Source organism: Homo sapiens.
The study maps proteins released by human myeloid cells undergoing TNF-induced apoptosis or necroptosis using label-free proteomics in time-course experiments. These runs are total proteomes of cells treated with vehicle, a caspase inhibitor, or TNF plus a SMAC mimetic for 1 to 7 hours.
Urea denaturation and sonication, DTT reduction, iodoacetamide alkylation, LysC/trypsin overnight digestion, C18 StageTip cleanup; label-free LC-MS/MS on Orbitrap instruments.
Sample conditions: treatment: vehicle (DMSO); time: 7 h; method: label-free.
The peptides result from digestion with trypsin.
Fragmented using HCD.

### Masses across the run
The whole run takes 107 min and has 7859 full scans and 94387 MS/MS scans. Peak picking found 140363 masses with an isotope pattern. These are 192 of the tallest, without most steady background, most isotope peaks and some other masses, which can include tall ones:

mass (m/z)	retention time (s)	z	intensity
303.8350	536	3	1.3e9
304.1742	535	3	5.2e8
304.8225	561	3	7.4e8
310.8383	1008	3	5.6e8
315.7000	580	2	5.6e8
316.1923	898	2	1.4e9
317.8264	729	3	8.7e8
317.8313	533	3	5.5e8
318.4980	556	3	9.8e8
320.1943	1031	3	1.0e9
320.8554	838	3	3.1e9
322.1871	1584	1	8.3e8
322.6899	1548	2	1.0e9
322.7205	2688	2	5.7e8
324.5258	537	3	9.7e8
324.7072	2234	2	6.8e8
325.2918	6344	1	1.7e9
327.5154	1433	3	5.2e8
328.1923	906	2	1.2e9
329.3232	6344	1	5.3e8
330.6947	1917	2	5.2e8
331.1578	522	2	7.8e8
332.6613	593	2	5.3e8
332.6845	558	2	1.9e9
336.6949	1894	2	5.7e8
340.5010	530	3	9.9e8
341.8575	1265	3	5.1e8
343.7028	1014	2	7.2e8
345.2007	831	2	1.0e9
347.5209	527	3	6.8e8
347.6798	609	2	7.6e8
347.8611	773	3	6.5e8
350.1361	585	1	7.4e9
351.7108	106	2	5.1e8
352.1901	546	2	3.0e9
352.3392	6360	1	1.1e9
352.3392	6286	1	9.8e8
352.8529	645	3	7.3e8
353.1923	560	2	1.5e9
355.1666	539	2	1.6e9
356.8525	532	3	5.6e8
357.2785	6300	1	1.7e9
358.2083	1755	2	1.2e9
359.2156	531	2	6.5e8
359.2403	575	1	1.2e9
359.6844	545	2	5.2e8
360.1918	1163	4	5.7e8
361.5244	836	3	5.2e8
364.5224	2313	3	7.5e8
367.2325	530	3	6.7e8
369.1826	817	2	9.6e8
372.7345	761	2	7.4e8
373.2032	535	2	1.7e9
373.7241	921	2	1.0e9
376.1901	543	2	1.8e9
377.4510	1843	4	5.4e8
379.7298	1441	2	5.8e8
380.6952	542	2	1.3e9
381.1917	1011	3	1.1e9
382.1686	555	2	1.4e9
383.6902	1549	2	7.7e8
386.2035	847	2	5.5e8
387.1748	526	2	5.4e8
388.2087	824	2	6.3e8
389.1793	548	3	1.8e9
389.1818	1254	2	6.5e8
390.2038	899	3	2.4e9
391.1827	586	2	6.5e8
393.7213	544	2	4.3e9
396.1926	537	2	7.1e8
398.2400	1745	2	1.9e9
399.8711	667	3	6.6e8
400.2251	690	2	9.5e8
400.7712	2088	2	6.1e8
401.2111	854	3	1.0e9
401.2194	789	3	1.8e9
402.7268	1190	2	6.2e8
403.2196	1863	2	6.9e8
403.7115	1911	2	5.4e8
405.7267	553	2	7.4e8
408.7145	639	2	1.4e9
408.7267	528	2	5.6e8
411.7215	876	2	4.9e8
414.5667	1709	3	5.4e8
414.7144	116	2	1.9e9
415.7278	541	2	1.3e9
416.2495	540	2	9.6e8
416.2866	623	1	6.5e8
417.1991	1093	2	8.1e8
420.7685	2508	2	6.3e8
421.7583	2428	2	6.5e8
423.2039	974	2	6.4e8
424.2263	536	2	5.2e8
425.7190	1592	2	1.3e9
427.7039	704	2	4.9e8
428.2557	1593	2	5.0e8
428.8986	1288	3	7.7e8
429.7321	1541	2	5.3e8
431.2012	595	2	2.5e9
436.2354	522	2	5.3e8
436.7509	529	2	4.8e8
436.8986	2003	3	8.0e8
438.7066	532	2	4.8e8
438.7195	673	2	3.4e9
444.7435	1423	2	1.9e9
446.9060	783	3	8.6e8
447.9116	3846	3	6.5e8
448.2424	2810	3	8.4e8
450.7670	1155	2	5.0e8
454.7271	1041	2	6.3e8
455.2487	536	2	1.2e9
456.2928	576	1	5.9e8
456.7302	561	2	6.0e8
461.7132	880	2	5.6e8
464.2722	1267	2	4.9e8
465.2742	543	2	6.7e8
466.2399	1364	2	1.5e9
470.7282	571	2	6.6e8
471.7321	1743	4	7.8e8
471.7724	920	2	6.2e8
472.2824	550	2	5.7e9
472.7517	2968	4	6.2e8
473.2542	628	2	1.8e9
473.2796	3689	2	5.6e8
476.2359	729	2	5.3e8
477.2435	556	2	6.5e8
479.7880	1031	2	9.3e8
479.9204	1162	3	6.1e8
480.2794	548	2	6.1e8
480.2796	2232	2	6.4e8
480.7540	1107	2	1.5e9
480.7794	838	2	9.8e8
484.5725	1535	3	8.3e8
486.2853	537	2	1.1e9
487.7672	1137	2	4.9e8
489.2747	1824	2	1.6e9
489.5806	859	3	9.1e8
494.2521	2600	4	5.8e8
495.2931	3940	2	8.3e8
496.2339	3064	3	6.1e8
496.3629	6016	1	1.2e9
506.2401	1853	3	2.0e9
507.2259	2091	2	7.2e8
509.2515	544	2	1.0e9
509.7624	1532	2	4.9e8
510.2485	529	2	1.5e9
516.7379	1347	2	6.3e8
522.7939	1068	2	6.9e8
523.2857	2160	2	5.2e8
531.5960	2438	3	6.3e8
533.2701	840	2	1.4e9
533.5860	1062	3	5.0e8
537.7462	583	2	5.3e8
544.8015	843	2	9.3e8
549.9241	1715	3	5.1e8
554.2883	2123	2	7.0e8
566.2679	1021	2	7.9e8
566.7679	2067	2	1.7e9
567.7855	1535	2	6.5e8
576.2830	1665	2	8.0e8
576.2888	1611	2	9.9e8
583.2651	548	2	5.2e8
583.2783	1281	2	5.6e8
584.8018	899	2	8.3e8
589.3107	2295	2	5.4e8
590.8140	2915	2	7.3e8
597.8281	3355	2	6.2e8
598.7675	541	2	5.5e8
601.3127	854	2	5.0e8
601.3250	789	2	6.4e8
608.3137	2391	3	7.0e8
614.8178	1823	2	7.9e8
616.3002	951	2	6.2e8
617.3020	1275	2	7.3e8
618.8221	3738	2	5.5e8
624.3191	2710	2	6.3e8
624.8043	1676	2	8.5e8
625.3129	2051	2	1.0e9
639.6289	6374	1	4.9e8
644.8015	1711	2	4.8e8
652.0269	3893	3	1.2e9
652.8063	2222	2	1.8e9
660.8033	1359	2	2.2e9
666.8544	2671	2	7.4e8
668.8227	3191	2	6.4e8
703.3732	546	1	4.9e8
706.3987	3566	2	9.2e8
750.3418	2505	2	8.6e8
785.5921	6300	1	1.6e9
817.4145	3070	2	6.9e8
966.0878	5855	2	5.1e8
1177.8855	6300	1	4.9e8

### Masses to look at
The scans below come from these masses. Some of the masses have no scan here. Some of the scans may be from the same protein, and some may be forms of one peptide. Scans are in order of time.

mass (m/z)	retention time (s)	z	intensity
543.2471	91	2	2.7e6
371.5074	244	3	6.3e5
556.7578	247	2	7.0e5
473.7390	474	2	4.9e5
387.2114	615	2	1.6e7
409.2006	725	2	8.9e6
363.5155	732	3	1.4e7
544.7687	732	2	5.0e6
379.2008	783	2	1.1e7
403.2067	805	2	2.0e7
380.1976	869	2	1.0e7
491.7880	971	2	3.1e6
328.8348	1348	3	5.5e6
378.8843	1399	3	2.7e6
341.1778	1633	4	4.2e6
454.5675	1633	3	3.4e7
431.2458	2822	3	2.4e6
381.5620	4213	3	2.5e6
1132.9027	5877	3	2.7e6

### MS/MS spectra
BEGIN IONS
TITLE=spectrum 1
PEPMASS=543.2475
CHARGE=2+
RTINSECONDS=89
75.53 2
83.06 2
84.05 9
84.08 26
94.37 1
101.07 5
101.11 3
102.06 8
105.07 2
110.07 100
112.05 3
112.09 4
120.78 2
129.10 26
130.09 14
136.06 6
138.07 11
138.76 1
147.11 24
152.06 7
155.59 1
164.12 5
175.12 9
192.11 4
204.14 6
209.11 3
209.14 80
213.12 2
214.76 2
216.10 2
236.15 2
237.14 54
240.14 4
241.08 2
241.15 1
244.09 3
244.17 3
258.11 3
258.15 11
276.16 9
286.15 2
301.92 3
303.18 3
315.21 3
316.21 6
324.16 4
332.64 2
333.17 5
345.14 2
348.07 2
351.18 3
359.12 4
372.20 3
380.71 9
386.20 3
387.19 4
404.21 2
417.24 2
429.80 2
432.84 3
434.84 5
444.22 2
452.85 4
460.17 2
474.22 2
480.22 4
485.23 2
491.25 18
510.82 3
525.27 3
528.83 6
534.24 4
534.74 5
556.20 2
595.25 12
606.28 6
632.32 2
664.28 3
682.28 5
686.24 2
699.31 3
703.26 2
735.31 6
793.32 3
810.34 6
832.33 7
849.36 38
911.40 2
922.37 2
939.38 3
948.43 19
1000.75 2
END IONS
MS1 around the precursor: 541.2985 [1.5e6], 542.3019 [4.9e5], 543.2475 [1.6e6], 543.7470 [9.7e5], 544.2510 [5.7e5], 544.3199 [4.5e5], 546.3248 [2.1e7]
Ion assignments:
- 84.05: immonium E-H2O
- 84.08: immonium K-NH3
- 101.07: immonium Q
- 101.11: immonium K
- 102.06: immonium E
- 110.07: immonium H
- 129.10: y(1)-H2O
- 130.09: y(1)-NH3
- 147.11: y(1)
- 209.14: a(2)
- 216.10: int(SQ)
- 237.14: b(2)
- 244.09: int(NE)
- 258.15: y(2)-H2O
- 276.16: y(2)
- 332.64: b(6)-H2O^2+
- 333.17: b(3)-H2O
- 345.14: int(SQE)
- 351.18: b(3)
- 359.12: int(NED)
- 386.20: y(3)-H2O
- 387.19: y(3)-NH3
- 404.21: y(3)
- 460.17: int(EDSQ)
- 474.22: y(4)-NH3
- 480.22: b(4)
- 491.25: y(4)
- 534.24: precursor-H2O^2+
- 534.74: precursor-NH3^2+
- 595.25: b(5)
- 606.28: y(5)
- 664.28: b(6)-H2O
- 682.28: b(6)
- 735.31: y(6)
- 793.32: b(7)-NH3
- 810.34: b(7)
- 832.33: y(7)-NH3
- 849.36: y(7)
- 939.38: b(8)
- 948.43: y(8)
Sequences that fit:
* HVNEDSQEK (99%)
From: DNA-directed RNA polymerase II subunit RPB1 (POLR2A, P24928)

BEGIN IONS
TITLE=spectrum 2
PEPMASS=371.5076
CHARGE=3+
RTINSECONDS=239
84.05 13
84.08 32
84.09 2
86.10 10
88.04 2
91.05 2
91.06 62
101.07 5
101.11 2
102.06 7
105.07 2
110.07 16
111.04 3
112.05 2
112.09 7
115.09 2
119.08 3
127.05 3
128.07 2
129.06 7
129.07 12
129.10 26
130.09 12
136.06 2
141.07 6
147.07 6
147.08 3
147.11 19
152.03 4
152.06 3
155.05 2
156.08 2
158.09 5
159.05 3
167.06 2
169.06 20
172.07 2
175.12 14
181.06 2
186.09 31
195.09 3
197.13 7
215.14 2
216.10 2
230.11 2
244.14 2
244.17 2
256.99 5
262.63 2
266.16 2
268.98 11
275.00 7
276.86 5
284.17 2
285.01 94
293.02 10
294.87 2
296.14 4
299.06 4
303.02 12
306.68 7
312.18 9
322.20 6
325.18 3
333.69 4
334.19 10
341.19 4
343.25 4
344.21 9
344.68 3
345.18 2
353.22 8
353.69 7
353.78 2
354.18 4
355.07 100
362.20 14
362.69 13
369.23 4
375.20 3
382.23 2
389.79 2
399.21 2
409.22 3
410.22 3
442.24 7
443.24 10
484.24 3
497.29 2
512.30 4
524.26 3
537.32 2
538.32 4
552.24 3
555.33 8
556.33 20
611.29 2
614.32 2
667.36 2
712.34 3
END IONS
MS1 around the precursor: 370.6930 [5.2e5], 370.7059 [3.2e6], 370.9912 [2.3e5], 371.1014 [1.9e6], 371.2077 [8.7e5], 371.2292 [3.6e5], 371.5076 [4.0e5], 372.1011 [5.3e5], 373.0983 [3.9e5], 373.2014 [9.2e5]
Ion assignments:
- 84.05: immonium Q-NH3
- 88.04: immonium D
- 101.07: immonium Q
- 110.07: immonium H
- 112.09: immonium R-NH3
- 158.09: a(2)
- 169.06: b(2)-NH3
- 175.12: y(1)
- 186.09: b(2)
- 262.63: y(4)^2+
- 312.18: y(2)
- 524.26: y(4)
- 611.29: y(5)
- 712.34: y(6)
Sequences that fit:
* GQSQTSPDHR (90%)
From: Serine/arginine repetitive matrix protein 2 (SRRM2, Q9UQ35)

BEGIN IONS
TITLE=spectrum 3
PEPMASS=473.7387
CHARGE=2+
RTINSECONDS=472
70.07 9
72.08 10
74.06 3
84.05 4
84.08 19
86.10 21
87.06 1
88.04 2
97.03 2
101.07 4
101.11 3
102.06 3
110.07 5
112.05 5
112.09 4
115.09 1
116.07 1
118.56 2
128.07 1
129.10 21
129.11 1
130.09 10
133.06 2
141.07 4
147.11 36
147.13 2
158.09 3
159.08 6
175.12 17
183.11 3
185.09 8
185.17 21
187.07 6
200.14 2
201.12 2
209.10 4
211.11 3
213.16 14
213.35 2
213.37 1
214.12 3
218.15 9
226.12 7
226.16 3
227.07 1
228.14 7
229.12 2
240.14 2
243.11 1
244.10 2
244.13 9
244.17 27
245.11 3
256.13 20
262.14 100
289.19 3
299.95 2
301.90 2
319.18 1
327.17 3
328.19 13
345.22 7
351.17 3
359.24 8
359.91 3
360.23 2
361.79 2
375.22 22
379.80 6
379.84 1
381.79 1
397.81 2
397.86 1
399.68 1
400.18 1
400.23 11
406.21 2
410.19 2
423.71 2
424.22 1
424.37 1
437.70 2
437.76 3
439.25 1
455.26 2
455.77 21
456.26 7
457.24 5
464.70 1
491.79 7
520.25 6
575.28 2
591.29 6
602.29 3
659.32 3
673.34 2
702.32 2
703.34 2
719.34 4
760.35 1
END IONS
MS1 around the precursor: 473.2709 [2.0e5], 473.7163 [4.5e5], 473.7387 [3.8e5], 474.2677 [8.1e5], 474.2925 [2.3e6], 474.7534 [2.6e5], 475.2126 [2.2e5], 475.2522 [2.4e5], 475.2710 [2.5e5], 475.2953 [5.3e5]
Ion assignments:
- 84.05: immonium Q-NH3
- 86.10: immonium L/I
- 87.06: immonium N
- 101.07: immonium Q
- 112.09: immonium R-NH3
- 129.11: immonium R
- 158.09: y(1)-NH3
- 175.12: y(1)
- 200.14: a(2)
- 211.11: b(2)-NH3
- 228.14: b(2)
- 319.18: y(3)
- 351.17: y(7)-H2O^2+
- 406.21: y(4)
- 520.25: y(5)
- 591.29: y(6)
- 702.32: y(7)-NH3
- 719.34: y(7)
Sequences that fit:
* LNQANSSGR (90%)
From: Centrosomal protein of 41 kDa (CEP41, Q9BYV8)

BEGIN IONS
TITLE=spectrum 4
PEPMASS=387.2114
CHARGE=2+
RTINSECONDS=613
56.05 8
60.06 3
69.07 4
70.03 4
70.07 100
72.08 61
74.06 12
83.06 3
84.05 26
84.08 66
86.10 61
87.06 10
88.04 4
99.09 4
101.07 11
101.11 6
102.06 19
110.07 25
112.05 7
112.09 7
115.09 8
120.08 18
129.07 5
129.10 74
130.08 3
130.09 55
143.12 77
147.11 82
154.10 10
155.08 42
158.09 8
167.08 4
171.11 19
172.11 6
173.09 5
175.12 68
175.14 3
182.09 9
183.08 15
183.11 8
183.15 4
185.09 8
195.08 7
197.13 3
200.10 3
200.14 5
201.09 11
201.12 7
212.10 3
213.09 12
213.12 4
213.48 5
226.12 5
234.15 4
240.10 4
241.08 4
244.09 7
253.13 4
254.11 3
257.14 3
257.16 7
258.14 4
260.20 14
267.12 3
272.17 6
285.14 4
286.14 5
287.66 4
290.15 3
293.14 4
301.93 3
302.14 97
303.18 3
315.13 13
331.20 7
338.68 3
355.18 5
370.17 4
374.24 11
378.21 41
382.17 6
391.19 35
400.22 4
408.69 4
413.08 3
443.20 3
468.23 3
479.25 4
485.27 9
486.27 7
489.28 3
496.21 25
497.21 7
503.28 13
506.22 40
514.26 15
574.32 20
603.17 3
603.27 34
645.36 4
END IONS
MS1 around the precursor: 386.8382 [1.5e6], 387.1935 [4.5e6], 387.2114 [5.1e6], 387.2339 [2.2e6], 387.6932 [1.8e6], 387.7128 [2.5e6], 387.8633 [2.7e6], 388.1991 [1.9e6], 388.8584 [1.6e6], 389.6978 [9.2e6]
Ion assignments:
- 84.05: immonium E-H2O
- 84.08: immonium K-NH3
- 86.10: immonium L/I
- 87.06: immonium N
- 101.07: a(1)
- 101.11: immonium K
- 102.06: immonium E
- 129.10: y(1)-H2O
- 130.09: y(1)-NH3
- 147.11: y(1)
- 172.11: a(2)
- 182.09: b(2)-H2O
- 183.08: b(2)-NH3
- 200.10: b(2)
- 253.13: b(3)-H2O
- 254.11: b(3)-NH3
- 260.20: y(2)
- 287.66: y(5)^2+
- 315.13: int(AEN)
- 374.24: y(3)
- 378.21: precursor-H2O^2+
- 382.17: b(4)-H2O
- 485.27: y(4)-H2O
- 496.21: b(5)-H2O
- 503.28: y(4)
- 574.32: y(5)
- 645.36: y(6)
Sequences that fit:
* QAAENIK (99%)
From: Acyl-protein thioesterase 1 (LYPLA1, O75608)

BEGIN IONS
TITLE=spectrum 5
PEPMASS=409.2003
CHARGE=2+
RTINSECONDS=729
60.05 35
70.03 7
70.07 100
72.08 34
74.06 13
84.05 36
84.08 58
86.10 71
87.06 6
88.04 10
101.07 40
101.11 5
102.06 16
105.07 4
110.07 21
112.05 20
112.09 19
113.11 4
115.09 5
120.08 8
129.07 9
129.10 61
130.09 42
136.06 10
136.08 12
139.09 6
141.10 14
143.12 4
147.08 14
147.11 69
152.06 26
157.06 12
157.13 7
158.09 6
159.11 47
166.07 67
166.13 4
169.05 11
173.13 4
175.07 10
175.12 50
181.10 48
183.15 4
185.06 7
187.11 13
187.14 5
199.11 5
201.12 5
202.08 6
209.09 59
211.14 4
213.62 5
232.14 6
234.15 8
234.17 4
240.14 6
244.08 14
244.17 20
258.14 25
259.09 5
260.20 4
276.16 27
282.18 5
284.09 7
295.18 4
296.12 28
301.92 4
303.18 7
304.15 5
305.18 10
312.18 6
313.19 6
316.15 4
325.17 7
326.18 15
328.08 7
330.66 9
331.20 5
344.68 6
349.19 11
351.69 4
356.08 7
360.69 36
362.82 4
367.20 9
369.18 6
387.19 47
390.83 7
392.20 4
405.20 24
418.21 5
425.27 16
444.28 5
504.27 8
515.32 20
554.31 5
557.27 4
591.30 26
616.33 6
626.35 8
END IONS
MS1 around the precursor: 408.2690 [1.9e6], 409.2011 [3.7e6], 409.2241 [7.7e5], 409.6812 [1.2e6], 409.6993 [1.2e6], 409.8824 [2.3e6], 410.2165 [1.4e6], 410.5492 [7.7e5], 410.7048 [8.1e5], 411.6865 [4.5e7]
Ion assignments:
- 60.05: immonium S
- 70.07: immonium P
- 72.08: immonium V
- 84.05: immonium E-H2O
- 84.08: immonium K-NH3
- 101.11: immonium K
- 102.06: a(1)
- 129.10: y(1)-H2O
- 130.09: y(1)-NH3
- 147.11: y(1)
- 199.11: a(2)
- 209.09: b(2)-H2O
- 258.14: y(2)-H2O
- 276.16: y(2)
- 296.12: b(3)-H2O
- 344.68: y(6)^2+
- 387.19: y(3)-H2O
- 405.20: y(3)
- 504.27: y(4)
- 591.30: y(5)
Sequences that fit:
* EPSVEEK (99%)
From: Hepatoma-derived growth factor-related protein 2 (HDGFL2, Q7Z4V5)

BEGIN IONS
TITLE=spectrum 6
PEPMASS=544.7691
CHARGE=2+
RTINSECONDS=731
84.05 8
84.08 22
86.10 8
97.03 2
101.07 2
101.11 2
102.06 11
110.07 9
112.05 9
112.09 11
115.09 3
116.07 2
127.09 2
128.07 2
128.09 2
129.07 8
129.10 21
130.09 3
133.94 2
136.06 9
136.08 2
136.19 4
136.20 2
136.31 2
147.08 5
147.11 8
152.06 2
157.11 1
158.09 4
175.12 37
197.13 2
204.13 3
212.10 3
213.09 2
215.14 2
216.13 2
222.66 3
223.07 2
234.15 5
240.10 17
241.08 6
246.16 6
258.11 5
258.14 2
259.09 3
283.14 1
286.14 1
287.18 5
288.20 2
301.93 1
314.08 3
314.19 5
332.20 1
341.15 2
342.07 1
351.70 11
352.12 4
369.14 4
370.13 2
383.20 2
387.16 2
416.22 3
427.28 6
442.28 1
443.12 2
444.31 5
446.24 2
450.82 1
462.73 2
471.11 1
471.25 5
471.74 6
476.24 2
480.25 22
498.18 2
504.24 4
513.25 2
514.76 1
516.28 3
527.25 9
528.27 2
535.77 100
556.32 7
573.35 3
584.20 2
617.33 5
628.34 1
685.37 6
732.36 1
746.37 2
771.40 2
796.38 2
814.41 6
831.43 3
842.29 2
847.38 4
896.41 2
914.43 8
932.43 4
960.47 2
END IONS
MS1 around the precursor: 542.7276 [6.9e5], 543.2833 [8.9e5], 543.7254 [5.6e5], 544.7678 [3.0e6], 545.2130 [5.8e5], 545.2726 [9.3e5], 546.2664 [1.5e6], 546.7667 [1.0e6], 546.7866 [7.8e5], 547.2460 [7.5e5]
Ion assignments:
- 84.05: immonium E-H2O
- 86.10: immonium L/I
- 101.07: immonium Q
- 102.06: a(1)
- 112.09: immonium R-NH3
- 157.11: y(1)-H2O
- 158.09: y(1)-NH3
- 175.12: y(1)
- 240.10: b(2)-H2O
- 241.08: b(2)-NH3
- 258.11: b(2)
- 259.09: int(EE)
- 287.18: y(4)^2+
- 314.19: y(2)-NH3
- 351.70: y(5)^2+
- 369.14: b(3)-H2O
- 370.13: b(3)-NH3
- 387.16: b(3)
- 416.22: y(6)^2+
- 427.28: y(3)-NH3
- 444.31: y(3)
- 471.25: y(7)-H2O^2+
- 471.74: y(7)-NH3^2+
- 480.25: y(7)^2+
- 498.18: b(4)-H2O
- 535.77: precursor-H2O^2+
- 556.32: y(4)-NH3
- 573.35: y(4)
- 685.37: y(5)-NH3
- 814.41: y(6)-NH3
- 831.43: y(6)
- 896.41: b(7)-H2O
- 914.43: b(7)
Sequences that fit:
* EQEEELRR (99%)
From: Hepatoma-derived growth factor-related protein 2 (HDGFL2, Q7Z4V5)

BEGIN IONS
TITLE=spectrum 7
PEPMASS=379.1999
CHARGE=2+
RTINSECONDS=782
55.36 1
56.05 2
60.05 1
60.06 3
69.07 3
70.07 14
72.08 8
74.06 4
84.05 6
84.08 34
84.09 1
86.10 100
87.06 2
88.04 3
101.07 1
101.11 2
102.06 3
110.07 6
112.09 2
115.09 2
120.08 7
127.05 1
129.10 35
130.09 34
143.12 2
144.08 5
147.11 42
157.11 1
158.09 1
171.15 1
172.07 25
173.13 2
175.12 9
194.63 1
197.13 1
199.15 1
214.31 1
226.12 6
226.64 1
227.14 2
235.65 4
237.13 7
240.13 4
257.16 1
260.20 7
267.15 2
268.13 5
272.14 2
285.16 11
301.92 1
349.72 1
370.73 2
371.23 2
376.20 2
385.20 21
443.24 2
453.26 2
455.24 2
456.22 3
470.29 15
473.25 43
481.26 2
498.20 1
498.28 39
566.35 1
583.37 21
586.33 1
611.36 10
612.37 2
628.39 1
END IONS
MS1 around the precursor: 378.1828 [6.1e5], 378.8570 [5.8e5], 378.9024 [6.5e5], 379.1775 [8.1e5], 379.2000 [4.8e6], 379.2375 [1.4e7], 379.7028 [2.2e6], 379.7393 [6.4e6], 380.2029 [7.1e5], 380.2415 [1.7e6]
Ion assignments:
- 60.05: immonium S
- 70.07: immonium P
- 86.10: immonium L/I
- 87.06: a(1)
- 112.09: immonium R-NH3
- 144.08: a(2)
- 157.11: y(1)-H2O
- 158.09: y(1)-NH3
- 172.07: b(2)
- 175.12: y(1)
- 237.13: y(4)^2+
- 257.16: a(3)
- 267.15: b(3)-H2O
- 268.13: b(3)-NH3
- 272.14: y(2)-NH3
- 285.16: b(3)
- 376.20: y(3)
- 455.24: y(4)-H2O
- 456.22: y(4)-NH3
- 473.25: y(4)
- 586.33: y(5)
Sequences that fit:
* NGIPSNR (95%)
From: Acyl-protein thioesterase 1 (LYPLA1, O75608)

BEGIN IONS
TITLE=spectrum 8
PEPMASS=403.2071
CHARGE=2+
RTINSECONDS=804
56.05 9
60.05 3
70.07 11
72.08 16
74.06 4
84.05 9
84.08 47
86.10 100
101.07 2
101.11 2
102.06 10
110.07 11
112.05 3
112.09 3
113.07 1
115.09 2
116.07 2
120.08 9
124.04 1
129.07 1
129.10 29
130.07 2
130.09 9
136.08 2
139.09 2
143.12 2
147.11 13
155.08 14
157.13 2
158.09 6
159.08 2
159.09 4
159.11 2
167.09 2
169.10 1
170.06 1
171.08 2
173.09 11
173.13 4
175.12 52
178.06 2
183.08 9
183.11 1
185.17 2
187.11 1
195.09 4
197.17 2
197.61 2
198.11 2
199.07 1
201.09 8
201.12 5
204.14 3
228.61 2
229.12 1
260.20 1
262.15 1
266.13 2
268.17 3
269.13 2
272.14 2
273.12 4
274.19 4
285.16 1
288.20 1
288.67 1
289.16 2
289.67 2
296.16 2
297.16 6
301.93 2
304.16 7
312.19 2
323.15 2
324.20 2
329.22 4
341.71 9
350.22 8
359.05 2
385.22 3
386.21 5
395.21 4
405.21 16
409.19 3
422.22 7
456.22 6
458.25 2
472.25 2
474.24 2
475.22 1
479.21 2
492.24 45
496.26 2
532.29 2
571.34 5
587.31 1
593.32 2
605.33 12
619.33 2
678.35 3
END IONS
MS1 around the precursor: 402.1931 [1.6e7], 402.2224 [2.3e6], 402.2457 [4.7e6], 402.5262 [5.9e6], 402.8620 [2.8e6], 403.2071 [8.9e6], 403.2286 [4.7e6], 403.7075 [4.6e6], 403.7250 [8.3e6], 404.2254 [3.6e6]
Ion assignments:
- 60.05: immonium S
- 74.06: immonium T
- 84.05: immonium E-H2O
- 86.10: immonium L/I
- 102.06: a(1)
- 112.09: immonium R-NH3
- 158.09: y(1)-NH3
- 173.09: a(2)
- 173.13: int(LS-CO)
- 175.12: y(1)
- 183.08: b(2)-H2O
- 183.11: int(LS-H2O)
- 201.09: b(2)
- 201.12: int(LS)
- 296.16: b(3)-H2O
- 304.16: y(2)
- 405.21: y(3)
- 474.24: y(4)-H2O
- 475.22: y(4)-NH3
- 492.24: y(4)
- 587.31: y(5)-H2O
- 605.33: y(5)
Sequences that fit:
* EALSTER (99%)
From: Protein kinase C delta type (PRKCD, Q05655) (or a close relative)

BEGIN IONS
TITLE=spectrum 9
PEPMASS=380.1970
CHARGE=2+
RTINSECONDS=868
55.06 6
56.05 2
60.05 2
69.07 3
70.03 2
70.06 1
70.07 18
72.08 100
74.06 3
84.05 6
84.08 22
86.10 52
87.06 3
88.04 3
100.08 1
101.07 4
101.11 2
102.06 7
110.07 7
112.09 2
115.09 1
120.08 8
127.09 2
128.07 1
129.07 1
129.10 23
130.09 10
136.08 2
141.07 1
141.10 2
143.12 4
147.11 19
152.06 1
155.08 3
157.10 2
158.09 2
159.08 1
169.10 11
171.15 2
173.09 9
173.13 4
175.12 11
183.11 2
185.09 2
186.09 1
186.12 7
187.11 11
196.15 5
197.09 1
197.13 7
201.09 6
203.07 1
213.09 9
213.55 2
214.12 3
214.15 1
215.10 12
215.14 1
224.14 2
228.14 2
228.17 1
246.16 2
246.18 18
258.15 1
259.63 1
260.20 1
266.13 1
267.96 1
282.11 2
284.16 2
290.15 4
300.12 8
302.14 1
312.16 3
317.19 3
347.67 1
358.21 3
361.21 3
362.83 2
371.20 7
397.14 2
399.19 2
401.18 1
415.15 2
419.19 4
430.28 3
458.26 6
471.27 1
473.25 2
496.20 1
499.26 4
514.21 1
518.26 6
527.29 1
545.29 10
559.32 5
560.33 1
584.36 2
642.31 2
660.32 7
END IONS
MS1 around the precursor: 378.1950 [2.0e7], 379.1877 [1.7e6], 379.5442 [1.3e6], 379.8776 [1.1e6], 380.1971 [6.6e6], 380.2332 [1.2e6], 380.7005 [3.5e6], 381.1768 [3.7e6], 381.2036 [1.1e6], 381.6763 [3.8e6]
Ion assignments:
- 60.05: immonium S
- 70.07: immonium P
- 72.08: immonium V
- 84.08: immonium K-NH3
- 88.04: immonium D
- 101.11: immonium K
- 129.10: y(1)-H2O
- 130.09: y(1)-NH3
- 147.11: y(1)
- 157.10: int(SP-CO)
- 185.09: int(SP)
- 187.11: a(2)
- 197.09: b(2)-H2O
- 203.07: int(DS)
- 213.09: int(PD)
- 215.10: b(2)
- 228.17: y(2)-H2O
- 246.18: y(2)
- 282.11: int(DSP-H2O)
- 300.12: int(DSP)
- 302.14: b(3)
- 312.16: int(PDV)
- 361.21: y(3)
- 371.20: precursor-H2O^2+
- 399.19: b(4)
- 415.15: int(DSPD)
- 458.26: y(4)
- 496.20: b(5)-H2O
- 514.21: b(5)
- 527.29: y(5)-H2O
- 545.29: y(5)
- 642.31: y(6)-H2O
- 660.32: y(6)
Sequences that fit:
* VDSPDVK (99%)
From: Hepatoma-derived growth factor-related protein 2 (HDGFL2, Q7Z4V5)

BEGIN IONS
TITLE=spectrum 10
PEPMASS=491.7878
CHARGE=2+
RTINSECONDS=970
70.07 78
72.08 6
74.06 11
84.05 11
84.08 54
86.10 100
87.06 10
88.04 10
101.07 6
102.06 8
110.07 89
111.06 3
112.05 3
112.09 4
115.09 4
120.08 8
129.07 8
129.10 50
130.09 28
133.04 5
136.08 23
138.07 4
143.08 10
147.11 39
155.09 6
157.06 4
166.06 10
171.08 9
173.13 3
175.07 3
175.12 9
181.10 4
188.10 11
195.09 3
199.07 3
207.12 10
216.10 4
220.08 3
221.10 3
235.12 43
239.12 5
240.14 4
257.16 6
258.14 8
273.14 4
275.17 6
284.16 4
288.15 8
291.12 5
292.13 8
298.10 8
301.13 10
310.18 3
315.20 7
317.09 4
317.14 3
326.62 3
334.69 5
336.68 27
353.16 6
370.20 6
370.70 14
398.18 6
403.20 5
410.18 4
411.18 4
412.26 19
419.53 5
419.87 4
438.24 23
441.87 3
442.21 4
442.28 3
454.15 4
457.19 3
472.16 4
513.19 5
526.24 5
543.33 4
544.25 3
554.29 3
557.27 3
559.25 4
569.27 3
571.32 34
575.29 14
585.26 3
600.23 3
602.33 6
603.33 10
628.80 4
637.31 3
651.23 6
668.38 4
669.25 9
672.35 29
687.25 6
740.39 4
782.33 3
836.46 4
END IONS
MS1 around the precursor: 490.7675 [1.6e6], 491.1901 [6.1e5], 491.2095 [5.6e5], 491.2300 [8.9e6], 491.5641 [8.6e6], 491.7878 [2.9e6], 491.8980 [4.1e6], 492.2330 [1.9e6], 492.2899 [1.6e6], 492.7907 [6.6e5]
Ion assignments:
- 70.07: immonium P
- 74.06: immonium T
- 84.05: immonium E-H2O
- 84.08: immonium K-NH3
- 86.10: immonium L/I
- 102.06: immonium E
- 112.09: immonium R-NH3
- 129.10: y(1)-H2O
- 130.09: y(1)-NH3
- 147.11: y(1)
- 315.20: y(3)
- 334.69: b(6)^2+
- 412.26: y(4)
- 442.28: b(4)
- 543.33: a(5)
- 554.29: b(5)-NH3
- 571.32: b(5)
- 668.38: b(6)
- 836.46: b(8)
Sequences that fit:
* RTLAEPPAK (95%)
From: Nucleolar protein 6 (NOL6, Q9H6R4)

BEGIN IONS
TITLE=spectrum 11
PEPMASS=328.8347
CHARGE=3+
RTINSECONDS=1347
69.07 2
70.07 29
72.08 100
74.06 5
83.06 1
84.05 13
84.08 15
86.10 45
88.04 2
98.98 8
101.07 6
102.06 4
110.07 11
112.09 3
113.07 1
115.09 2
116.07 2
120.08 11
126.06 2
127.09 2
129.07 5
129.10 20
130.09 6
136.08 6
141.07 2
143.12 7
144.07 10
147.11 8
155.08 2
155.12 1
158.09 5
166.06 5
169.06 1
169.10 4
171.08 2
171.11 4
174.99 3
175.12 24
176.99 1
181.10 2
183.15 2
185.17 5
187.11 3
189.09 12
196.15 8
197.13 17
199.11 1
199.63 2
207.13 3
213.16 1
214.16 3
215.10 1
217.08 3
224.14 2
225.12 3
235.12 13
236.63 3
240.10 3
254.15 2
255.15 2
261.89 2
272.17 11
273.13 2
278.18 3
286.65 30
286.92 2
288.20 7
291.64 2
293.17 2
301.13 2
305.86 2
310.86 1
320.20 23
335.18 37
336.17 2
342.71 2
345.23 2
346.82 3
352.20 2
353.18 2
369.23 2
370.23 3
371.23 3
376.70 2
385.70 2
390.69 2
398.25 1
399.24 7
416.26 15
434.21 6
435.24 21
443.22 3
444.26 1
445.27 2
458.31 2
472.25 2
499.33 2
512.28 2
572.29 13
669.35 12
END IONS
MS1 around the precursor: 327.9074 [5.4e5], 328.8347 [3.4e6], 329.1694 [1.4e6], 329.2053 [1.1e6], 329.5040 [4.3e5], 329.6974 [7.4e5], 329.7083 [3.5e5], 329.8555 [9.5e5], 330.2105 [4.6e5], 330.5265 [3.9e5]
Ion assignments:
- 70.07: immonium P
- 72.08: immonium V
- 74.06: immonium T
- 88.04: immonium D
- 110.07: immonium H
- 112.09: immonium R-NH3
- 136.08: immonium Y
- 158.09: y(1)-NH3
- 171.11: int(TP-CO)
- 175.12: y(1)
- 181.10: int(TP-H2O)
- 187.11: a(2)
- 189.09: int(DT-CO)
- 199.11: int(TP)
- 207.13: int(PH-CO)
- 215.10: b(2)
- 217.08: int(DT)
- 235.12: int(PH)
- 255.15: y(2)-NH3
- 272.17: y(2)
- 273.13: int(HY-CO)
- 286.65: y(4)^2+
- 301.13: int(HY)
- 335.18: y(5)^2+
- 376.70: y(6)-H2O^2+
- 385.70: y(6)^2+
- 434.21: y(7)-H2O^2+
- 435.24: y(3)
- 443.22: y(7)^2+
- 572.29: y(4)
- 669.35: y(5)
Sequences that fit:
* VDTPHYPR (99%)
From: Protein kinase C delta type (PRKCD, Q05655)

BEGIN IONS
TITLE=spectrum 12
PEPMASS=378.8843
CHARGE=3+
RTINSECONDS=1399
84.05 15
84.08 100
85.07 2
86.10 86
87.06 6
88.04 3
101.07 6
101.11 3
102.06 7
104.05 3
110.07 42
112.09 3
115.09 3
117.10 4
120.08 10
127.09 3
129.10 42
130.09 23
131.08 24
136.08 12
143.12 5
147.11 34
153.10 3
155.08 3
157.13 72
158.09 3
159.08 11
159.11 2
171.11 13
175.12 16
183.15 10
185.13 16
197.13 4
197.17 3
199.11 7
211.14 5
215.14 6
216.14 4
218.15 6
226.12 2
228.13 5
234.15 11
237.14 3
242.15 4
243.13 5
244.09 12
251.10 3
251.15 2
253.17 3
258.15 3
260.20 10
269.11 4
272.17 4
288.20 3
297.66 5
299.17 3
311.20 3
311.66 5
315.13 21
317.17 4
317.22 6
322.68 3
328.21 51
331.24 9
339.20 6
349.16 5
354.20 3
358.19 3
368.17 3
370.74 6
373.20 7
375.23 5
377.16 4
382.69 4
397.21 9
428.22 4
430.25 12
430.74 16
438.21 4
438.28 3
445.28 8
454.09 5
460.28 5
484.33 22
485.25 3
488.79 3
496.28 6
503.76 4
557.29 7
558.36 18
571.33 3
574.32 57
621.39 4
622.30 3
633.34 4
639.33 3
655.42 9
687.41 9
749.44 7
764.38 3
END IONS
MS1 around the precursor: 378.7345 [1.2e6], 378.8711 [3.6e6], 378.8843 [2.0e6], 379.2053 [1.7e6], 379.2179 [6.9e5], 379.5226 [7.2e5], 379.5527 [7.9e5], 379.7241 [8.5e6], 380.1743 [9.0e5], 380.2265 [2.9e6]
Ion assignments:
- 84.05: immonium Q-NH3
- 86.10: immonium L/I
- 101.07: immonium Q
- 110.07: immonium H
- 112.09: immonium R-NH3
- 131.08: a(2)
- 158.09: y(1)-NH3
- 159.08: b(2)
- 175.12: y(1)
- 258.15: b(3)
- 288.20: y(2)
- 299.17: int(AVQ)
- 311.20: y(5)^2+
- 375.23: y(7)^2+
- 430.74: y(8)-NH3^2+
- 484.33: y(4)
- 488.79: y(9)^2+
- 621.39: y(5)
- 749.44: y(7)
Sequences that fit:
* SAVQGAHPVLR (75%)
* something else (25%)
From: Nucleolar protein 6 (NOL6, Q9H6R4), if the peptide is right

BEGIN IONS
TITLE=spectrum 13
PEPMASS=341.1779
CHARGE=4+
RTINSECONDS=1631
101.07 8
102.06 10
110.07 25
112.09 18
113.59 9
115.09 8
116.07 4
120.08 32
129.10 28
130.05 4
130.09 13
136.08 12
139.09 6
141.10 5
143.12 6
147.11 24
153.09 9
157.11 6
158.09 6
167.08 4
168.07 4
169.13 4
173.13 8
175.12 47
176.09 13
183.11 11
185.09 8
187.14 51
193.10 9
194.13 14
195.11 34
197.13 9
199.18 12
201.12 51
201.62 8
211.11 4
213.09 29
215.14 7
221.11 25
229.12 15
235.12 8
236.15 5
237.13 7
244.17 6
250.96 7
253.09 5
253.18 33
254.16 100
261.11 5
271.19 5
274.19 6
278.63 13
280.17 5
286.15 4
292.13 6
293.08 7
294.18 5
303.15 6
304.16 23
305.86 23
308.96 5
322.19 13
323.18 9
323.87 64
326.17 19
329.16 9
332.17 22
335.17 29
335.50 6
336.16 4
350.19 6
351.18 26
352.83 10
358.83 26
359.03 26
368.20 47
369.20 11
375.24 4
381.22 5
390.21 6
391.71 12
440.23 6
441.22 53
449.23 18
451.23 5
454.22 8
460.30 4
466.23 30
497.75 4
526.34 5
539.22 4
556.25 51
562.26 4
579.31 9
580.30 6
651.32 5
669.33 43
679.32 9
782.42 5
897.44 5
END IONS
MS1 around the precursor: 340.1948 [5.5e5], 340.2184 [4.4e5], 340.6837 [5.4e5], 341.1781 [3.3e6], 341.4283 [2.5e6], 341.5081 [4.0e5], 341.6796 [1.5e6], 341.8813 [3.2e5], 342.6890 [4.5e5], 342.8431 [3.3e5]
Ion assignments:
- 102.06: immonium E
- 110.07: immonium H
- 112.09: immonium R-NH3
- 157.11: y(1)-H2O
- 158.09: y(1)-NH3
- 175.12: y(1)
- 176.09: b(3)-NH3^2+
- 185.09: int(PD-CO)
- 201.12: int(DI-CO)
- 213.09: int(PD)
- 221.11: y(3)^2+
- 229.12: int(DI)
- 236.15: b(2)-H2O
- 237.13: b(2)-NH3
- 253.09: int(DH)
- 254.16: b(2)
- 278.63: y(4)^2+
- 286.15: y(2)-H2O
- 304.16: y(2)
- 326.17: y(5)-H2O^2+
- 332.17: y(8)^3+
- 335.17: y(5)^2+
- 350.19: b(3)-H2O
- 351.18: b(3)-NH3
- 368.20: b(3)
- 391.71: y(6)^2+
- 441.22: y(3)
- 449.23: y(7)^2+
- 497.75: y(8)^2+
- 539.22: y(4)-NH3
- 556.25: y(4)
- 651.32: y(5)-H2O
- 669.33: y(5)
- 782.42: y(6)
- 897.44: y(7)
Sequences that fit:
* RPNPDILDHER (99%)
From: Serine/arginine repetitive matrix protein 2 (SRRM2, Q9UQ35)

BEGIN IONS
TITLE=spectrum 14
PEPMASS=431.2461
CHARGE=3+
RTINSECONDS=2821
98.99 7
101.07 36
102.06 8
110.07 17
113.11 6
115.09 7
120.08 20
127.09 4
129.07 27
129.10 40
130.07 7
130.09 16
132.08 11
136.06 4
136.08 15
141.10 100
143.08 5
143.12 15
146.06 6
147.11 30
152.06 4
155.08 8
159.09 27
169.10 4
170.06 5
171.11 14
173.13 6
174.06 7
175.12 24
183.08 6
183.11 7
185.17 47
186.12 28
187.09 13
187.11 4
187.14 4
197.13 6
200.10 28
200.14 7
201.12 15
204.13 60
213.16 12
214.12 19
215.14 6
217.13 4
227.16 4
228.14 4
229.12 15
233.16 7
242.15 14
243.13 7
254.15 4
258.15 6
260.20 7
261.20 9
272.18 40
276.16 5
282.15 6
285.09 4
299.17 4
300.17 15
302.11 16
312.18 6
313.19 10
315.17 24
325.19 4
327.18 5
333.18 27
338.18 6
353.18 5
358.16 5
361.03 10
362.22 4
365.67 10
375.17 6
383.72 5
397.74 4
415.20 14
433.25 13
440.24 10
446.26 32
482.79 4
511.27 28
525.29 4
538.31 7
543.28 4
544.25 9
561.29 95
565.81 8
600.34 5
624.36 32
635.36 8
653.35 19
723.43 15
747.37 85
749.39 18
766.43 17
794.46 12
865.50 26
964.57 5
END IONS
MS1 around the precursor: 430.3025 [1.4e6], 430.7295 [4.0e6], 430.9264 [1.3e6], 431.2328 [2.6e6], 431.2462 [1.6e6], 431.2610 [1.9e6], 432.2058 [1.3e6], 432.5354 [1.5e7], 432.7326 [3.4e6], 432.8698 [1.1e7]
Ion assignments:
- 101.07: a(2)
- 110.07: immonium H
- 129.07: b(2)
- 175.12: y(1)
- 200.10: b(3)
- 312.18: y(2)
- 362.22: y(6)^2+
- 397.74: y(7)^2+
- 433.25: y(8)^2+
- 440.24: y(3)
- 482.79: y(9)^2+
- 511.27: y(4)
- 538.31: y(10)-NH3^2+
- 624.36: y(5)
- 723.43: y(6)
- 794.46: y(7)
- 865.50: y(8)
- 964.57: y(9)
Sequences that fit:
* GAAQVAAVLAQHR (99%)
From: Sharpin (SHARPIN, Q9H0F6)

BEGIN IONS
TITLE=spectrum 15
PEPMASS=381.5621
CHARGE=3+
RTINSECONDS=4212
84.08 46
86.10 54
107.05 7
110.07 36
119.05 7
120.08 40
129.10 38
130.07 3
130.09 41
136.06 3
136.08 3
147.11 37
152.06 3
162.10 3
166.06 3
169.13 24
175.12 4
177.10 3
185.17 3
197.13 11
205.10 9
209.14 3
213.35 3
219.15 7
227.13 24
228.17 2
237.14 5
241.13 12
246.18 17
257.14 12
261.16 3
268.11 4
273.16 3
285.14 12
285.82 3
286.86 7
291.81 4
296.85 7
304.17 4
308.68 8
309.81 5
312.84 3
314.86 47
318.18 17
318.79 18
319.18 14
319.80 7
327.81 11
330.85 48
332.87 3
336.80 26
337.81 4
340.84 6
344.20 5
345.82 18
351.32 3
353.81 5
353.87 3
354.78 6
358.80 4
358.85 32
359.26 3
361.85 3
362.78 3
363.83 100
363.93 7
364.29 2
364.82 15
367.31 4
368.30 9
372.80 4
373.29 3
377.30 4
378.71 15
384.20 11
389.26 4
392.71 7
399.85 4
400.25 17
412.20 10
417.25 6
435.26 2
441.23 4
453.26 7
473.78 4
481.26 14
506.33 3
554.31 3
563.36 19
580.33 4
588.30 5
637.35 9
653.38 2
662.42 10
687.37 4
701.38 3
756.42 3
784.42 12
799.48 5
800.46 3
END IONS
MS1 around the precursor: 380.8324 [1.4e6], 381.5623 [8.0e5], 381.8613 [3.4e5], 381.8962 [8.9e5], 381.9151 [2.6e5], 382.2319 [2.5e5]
Ion assignments:
- 84.08: immonium K-NH3
- 86.10: immonium L/I
- 110.07: immonium H
- 120.08: immonium F
- 129.10: y(1)-H2O
- 130.09: y(1)-NH3
- 147.11: y(1)
- 169.13: a(2)
- 197.13: b(2)
- 228.17: y(2)-H2O
- 241.13: b(4)^2+
- 246.18: y(2)
- 304.17: int(VGF)
- 318.18: int(GFL)
- 319.18: b(6)^2+
- 344.20: b(3)
- 384.20: int(VFH)
- 392.71: b(7)^2+
- 400.25: y(7)^2+
- 417.25: int(VGFL)
- 441.23: int(FHVG)
- 453.26: a(4)
- 473.78: y(8)^2+
- 481.26: b(4)
- 506.33: y(4)
- 563.36: y(5)
- 580.33: b(5)
- 637.35: b(6)
- 662.42: y(6)
- 756.42: a(7)
- 784.42: b(7)
- 799.48: y(7)
Sequences that fit:
* PVFHVGFLVK (99%)
From: DNA-directed RNA polymerase II subunit RPB1 (POLR2A, P24928)

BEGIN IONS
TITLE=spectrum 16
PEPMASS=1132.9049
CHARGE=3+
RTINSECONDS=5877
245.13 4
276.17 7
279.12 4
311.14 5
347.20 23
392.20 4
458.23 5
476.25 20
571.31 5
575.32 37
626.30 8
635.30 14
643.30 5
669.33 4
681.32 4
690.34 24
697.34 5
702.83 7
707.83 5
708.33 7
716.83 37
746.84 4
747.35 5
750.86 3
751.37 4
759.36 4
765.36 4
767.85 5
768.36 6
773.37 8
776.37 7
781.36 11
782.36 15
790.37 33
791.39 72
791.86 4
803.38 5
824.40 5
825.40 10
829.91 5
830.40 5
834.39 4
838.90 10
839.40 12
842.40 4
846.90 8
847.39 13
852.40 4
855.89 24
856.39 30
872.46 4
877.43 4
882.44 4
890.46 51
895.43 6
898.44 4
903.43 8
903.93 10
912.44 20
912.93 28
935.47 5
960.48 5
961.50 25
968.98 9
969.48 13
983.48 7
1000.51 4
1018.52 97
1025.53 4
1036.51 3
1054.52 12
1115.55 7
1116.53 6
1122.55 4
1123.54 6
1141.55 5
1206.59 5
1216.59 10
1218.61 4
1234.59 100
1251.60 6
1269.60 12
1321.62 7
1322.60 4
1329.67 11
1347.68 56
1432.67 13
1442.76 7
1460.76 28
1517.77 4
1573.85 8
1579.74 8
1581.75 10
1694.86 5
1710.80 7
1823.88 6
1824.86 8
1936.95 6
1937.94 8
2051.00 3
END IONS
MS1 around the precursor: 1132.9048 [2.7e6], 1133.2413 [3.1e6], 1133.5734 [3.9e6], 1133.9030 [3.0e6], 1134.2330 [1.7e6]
Ion assignments:
- 245.13: int(ML)
- 276.17: y(2)
- 279.12: int(FM)
- 311.14: int(YF)
- 347.20: y(3)
- 392.20: int(FML)
- 476.25: y(4)
- 575.32: y(5)
- 626.30: b(13)-H2O^2+
- 635.30: b(13)^2+
- 690.34: y(6)
- 697.34: b(7)
- 707.83: b(14)-H2O^2+
- 708.33: b(14)-NH3^2+
- 716.83: b(14)^2+
- 773.37: y(7)-H2O
- 781.36: b(15)-H2O^2+
- 790.37: b(15)^2+
- 791.39: y(7)
- 825.40: b(8)
- 846.90: b(16)-H2O^2+
- 847.39: b(16)-H2O^2+ iso1
- 855.89: b(16)^2+
- 856.39: b(16)^2+ iso1
- 872.46: y(8)-H2O
- 882.44: b(9)
- 890.46: y(8)
- 903.43: b(17)-H2O^2+
- 903.93: b(17)-NH3^2+
- 912.44: b(17)^2+
- 912.93: b(17)^2+ iso1
- 961.50: y(9)
- 968.98: b(18)^2+
- 969.48: b(18)^2+ iso1
- 983.48: b(10)
- 1000.51: y(10)-H2O
- 1018.52: y(10)
- 1025.53: b(19)^2+
- 1036.51: b(11)-H2O
- 1054.52: b(11)
- 1115.55: y(11)-H2O
- 1116.53: y(11)-NH3
- 1123.54: b(12)-H2O
- 1141.55: b(12)
- 1216.59: y(12)-H2O
- 1218.61: b(23)^2+
- 1234.59: y(12)
- 1251.60: b(13)-H2O
- 1269.60: b(13)
- 1329.67: y(13)-H2O
- 1347.68: y(13)
- 1432.67: b(14)
- 1442.76: y(14)-H2O
- 1460.76: y(14)
- 1573.85: y(15)
- 1579.74: b(15)
- 1710.80: b(16)
- 1823.88: b(17)
- 1936.95: b(18)
- 1937.94: b(18) iso1
Sequences that fit:
* FAAQAAHQGTASQYFMLLLLTDGAVTDVEATR (99%)
From: Copine-1 (CPNE1, Q99829)

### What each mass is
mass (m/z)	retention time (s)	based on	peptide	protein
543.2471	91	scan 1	HVNEDSQEK	POLR2A
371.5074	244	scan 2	GQSQTSPDHR	SRRM2
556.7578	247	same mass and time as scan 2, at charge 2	GQSQTSPDHR	SRRM2
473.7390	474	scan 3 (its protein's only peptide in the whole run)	LNQANSSGR	CEP41 (rests on one peptide)
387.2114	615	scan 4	QAAENIK	LYPLA1
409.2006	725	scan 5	EPSVEEK	HDGFL2
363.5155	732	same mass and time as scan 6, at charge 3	EQEEELRR	HDGFL2
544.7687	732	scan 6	EQEEELRR	HDGFL2
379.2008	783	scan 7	NGIPSNR	LYPLA1
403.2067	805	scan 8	EALSTER	PRKCD (or a close relative)
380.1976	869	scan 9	VDSPDVK	HDGFL2
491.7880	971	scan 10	RTLAEPPAK	NOL6
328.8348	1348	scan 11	VDTPHYPR	PRKCD
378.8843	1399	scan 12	SAVQGAHPVLR (uncertain)	NOL6, if the peptide is right
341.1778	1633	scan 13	RPNPDILDHER	SRRM2
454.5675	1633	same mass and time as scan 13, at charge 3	RPNPDILDHER	SRRM2
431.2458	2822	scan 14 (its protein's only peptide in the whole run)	GAAQVAAVLAQHR	SHARPIN (rests on one peptide)
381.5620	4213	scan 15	PVFHVGFLVK	POLR2A
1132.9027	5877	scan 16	FAAQAAHQGTASQYFMLLLLTDGAVTDVEATR	CPNE1

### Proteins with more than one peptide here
- Scans 1 and 15: 2 peptides of DNA-directed RNA polymerase II subunit RPB1 (POLR2A, P24928). These scans cover residues 93-102 and 204-212 of its 1970 residues.
- Scans 2 and 13: 2 peptides of Serine/arginine repetitive matrix protein 2 (SRRM2, Q9UQ35). These scans cover residues 52-62 and 1059-1068 of its 2752 residues.
- Scans 4 and 7: 2 peptides of Acyl-protein thioesterase 1 (LYPLA1, O75608). These scans cover residues 91-97 and 106-112 of its 230 residues.
- Scans 5, 6 and 9: 3 peptides of Hepatoma-derived growth factor-related protein 2 (HDGFL2, Q7Z4V5). These scans cover residues 334-341, 468-474 and 488-494 of its 671 residues.
- Scans 8 and 11: 2 peptides of Protein kinase C delta type (PRKCD, Q05655). These scans cover residues 34-40 and 562-569 of its 676 residues. 1 of the peptides could also come from a close relative.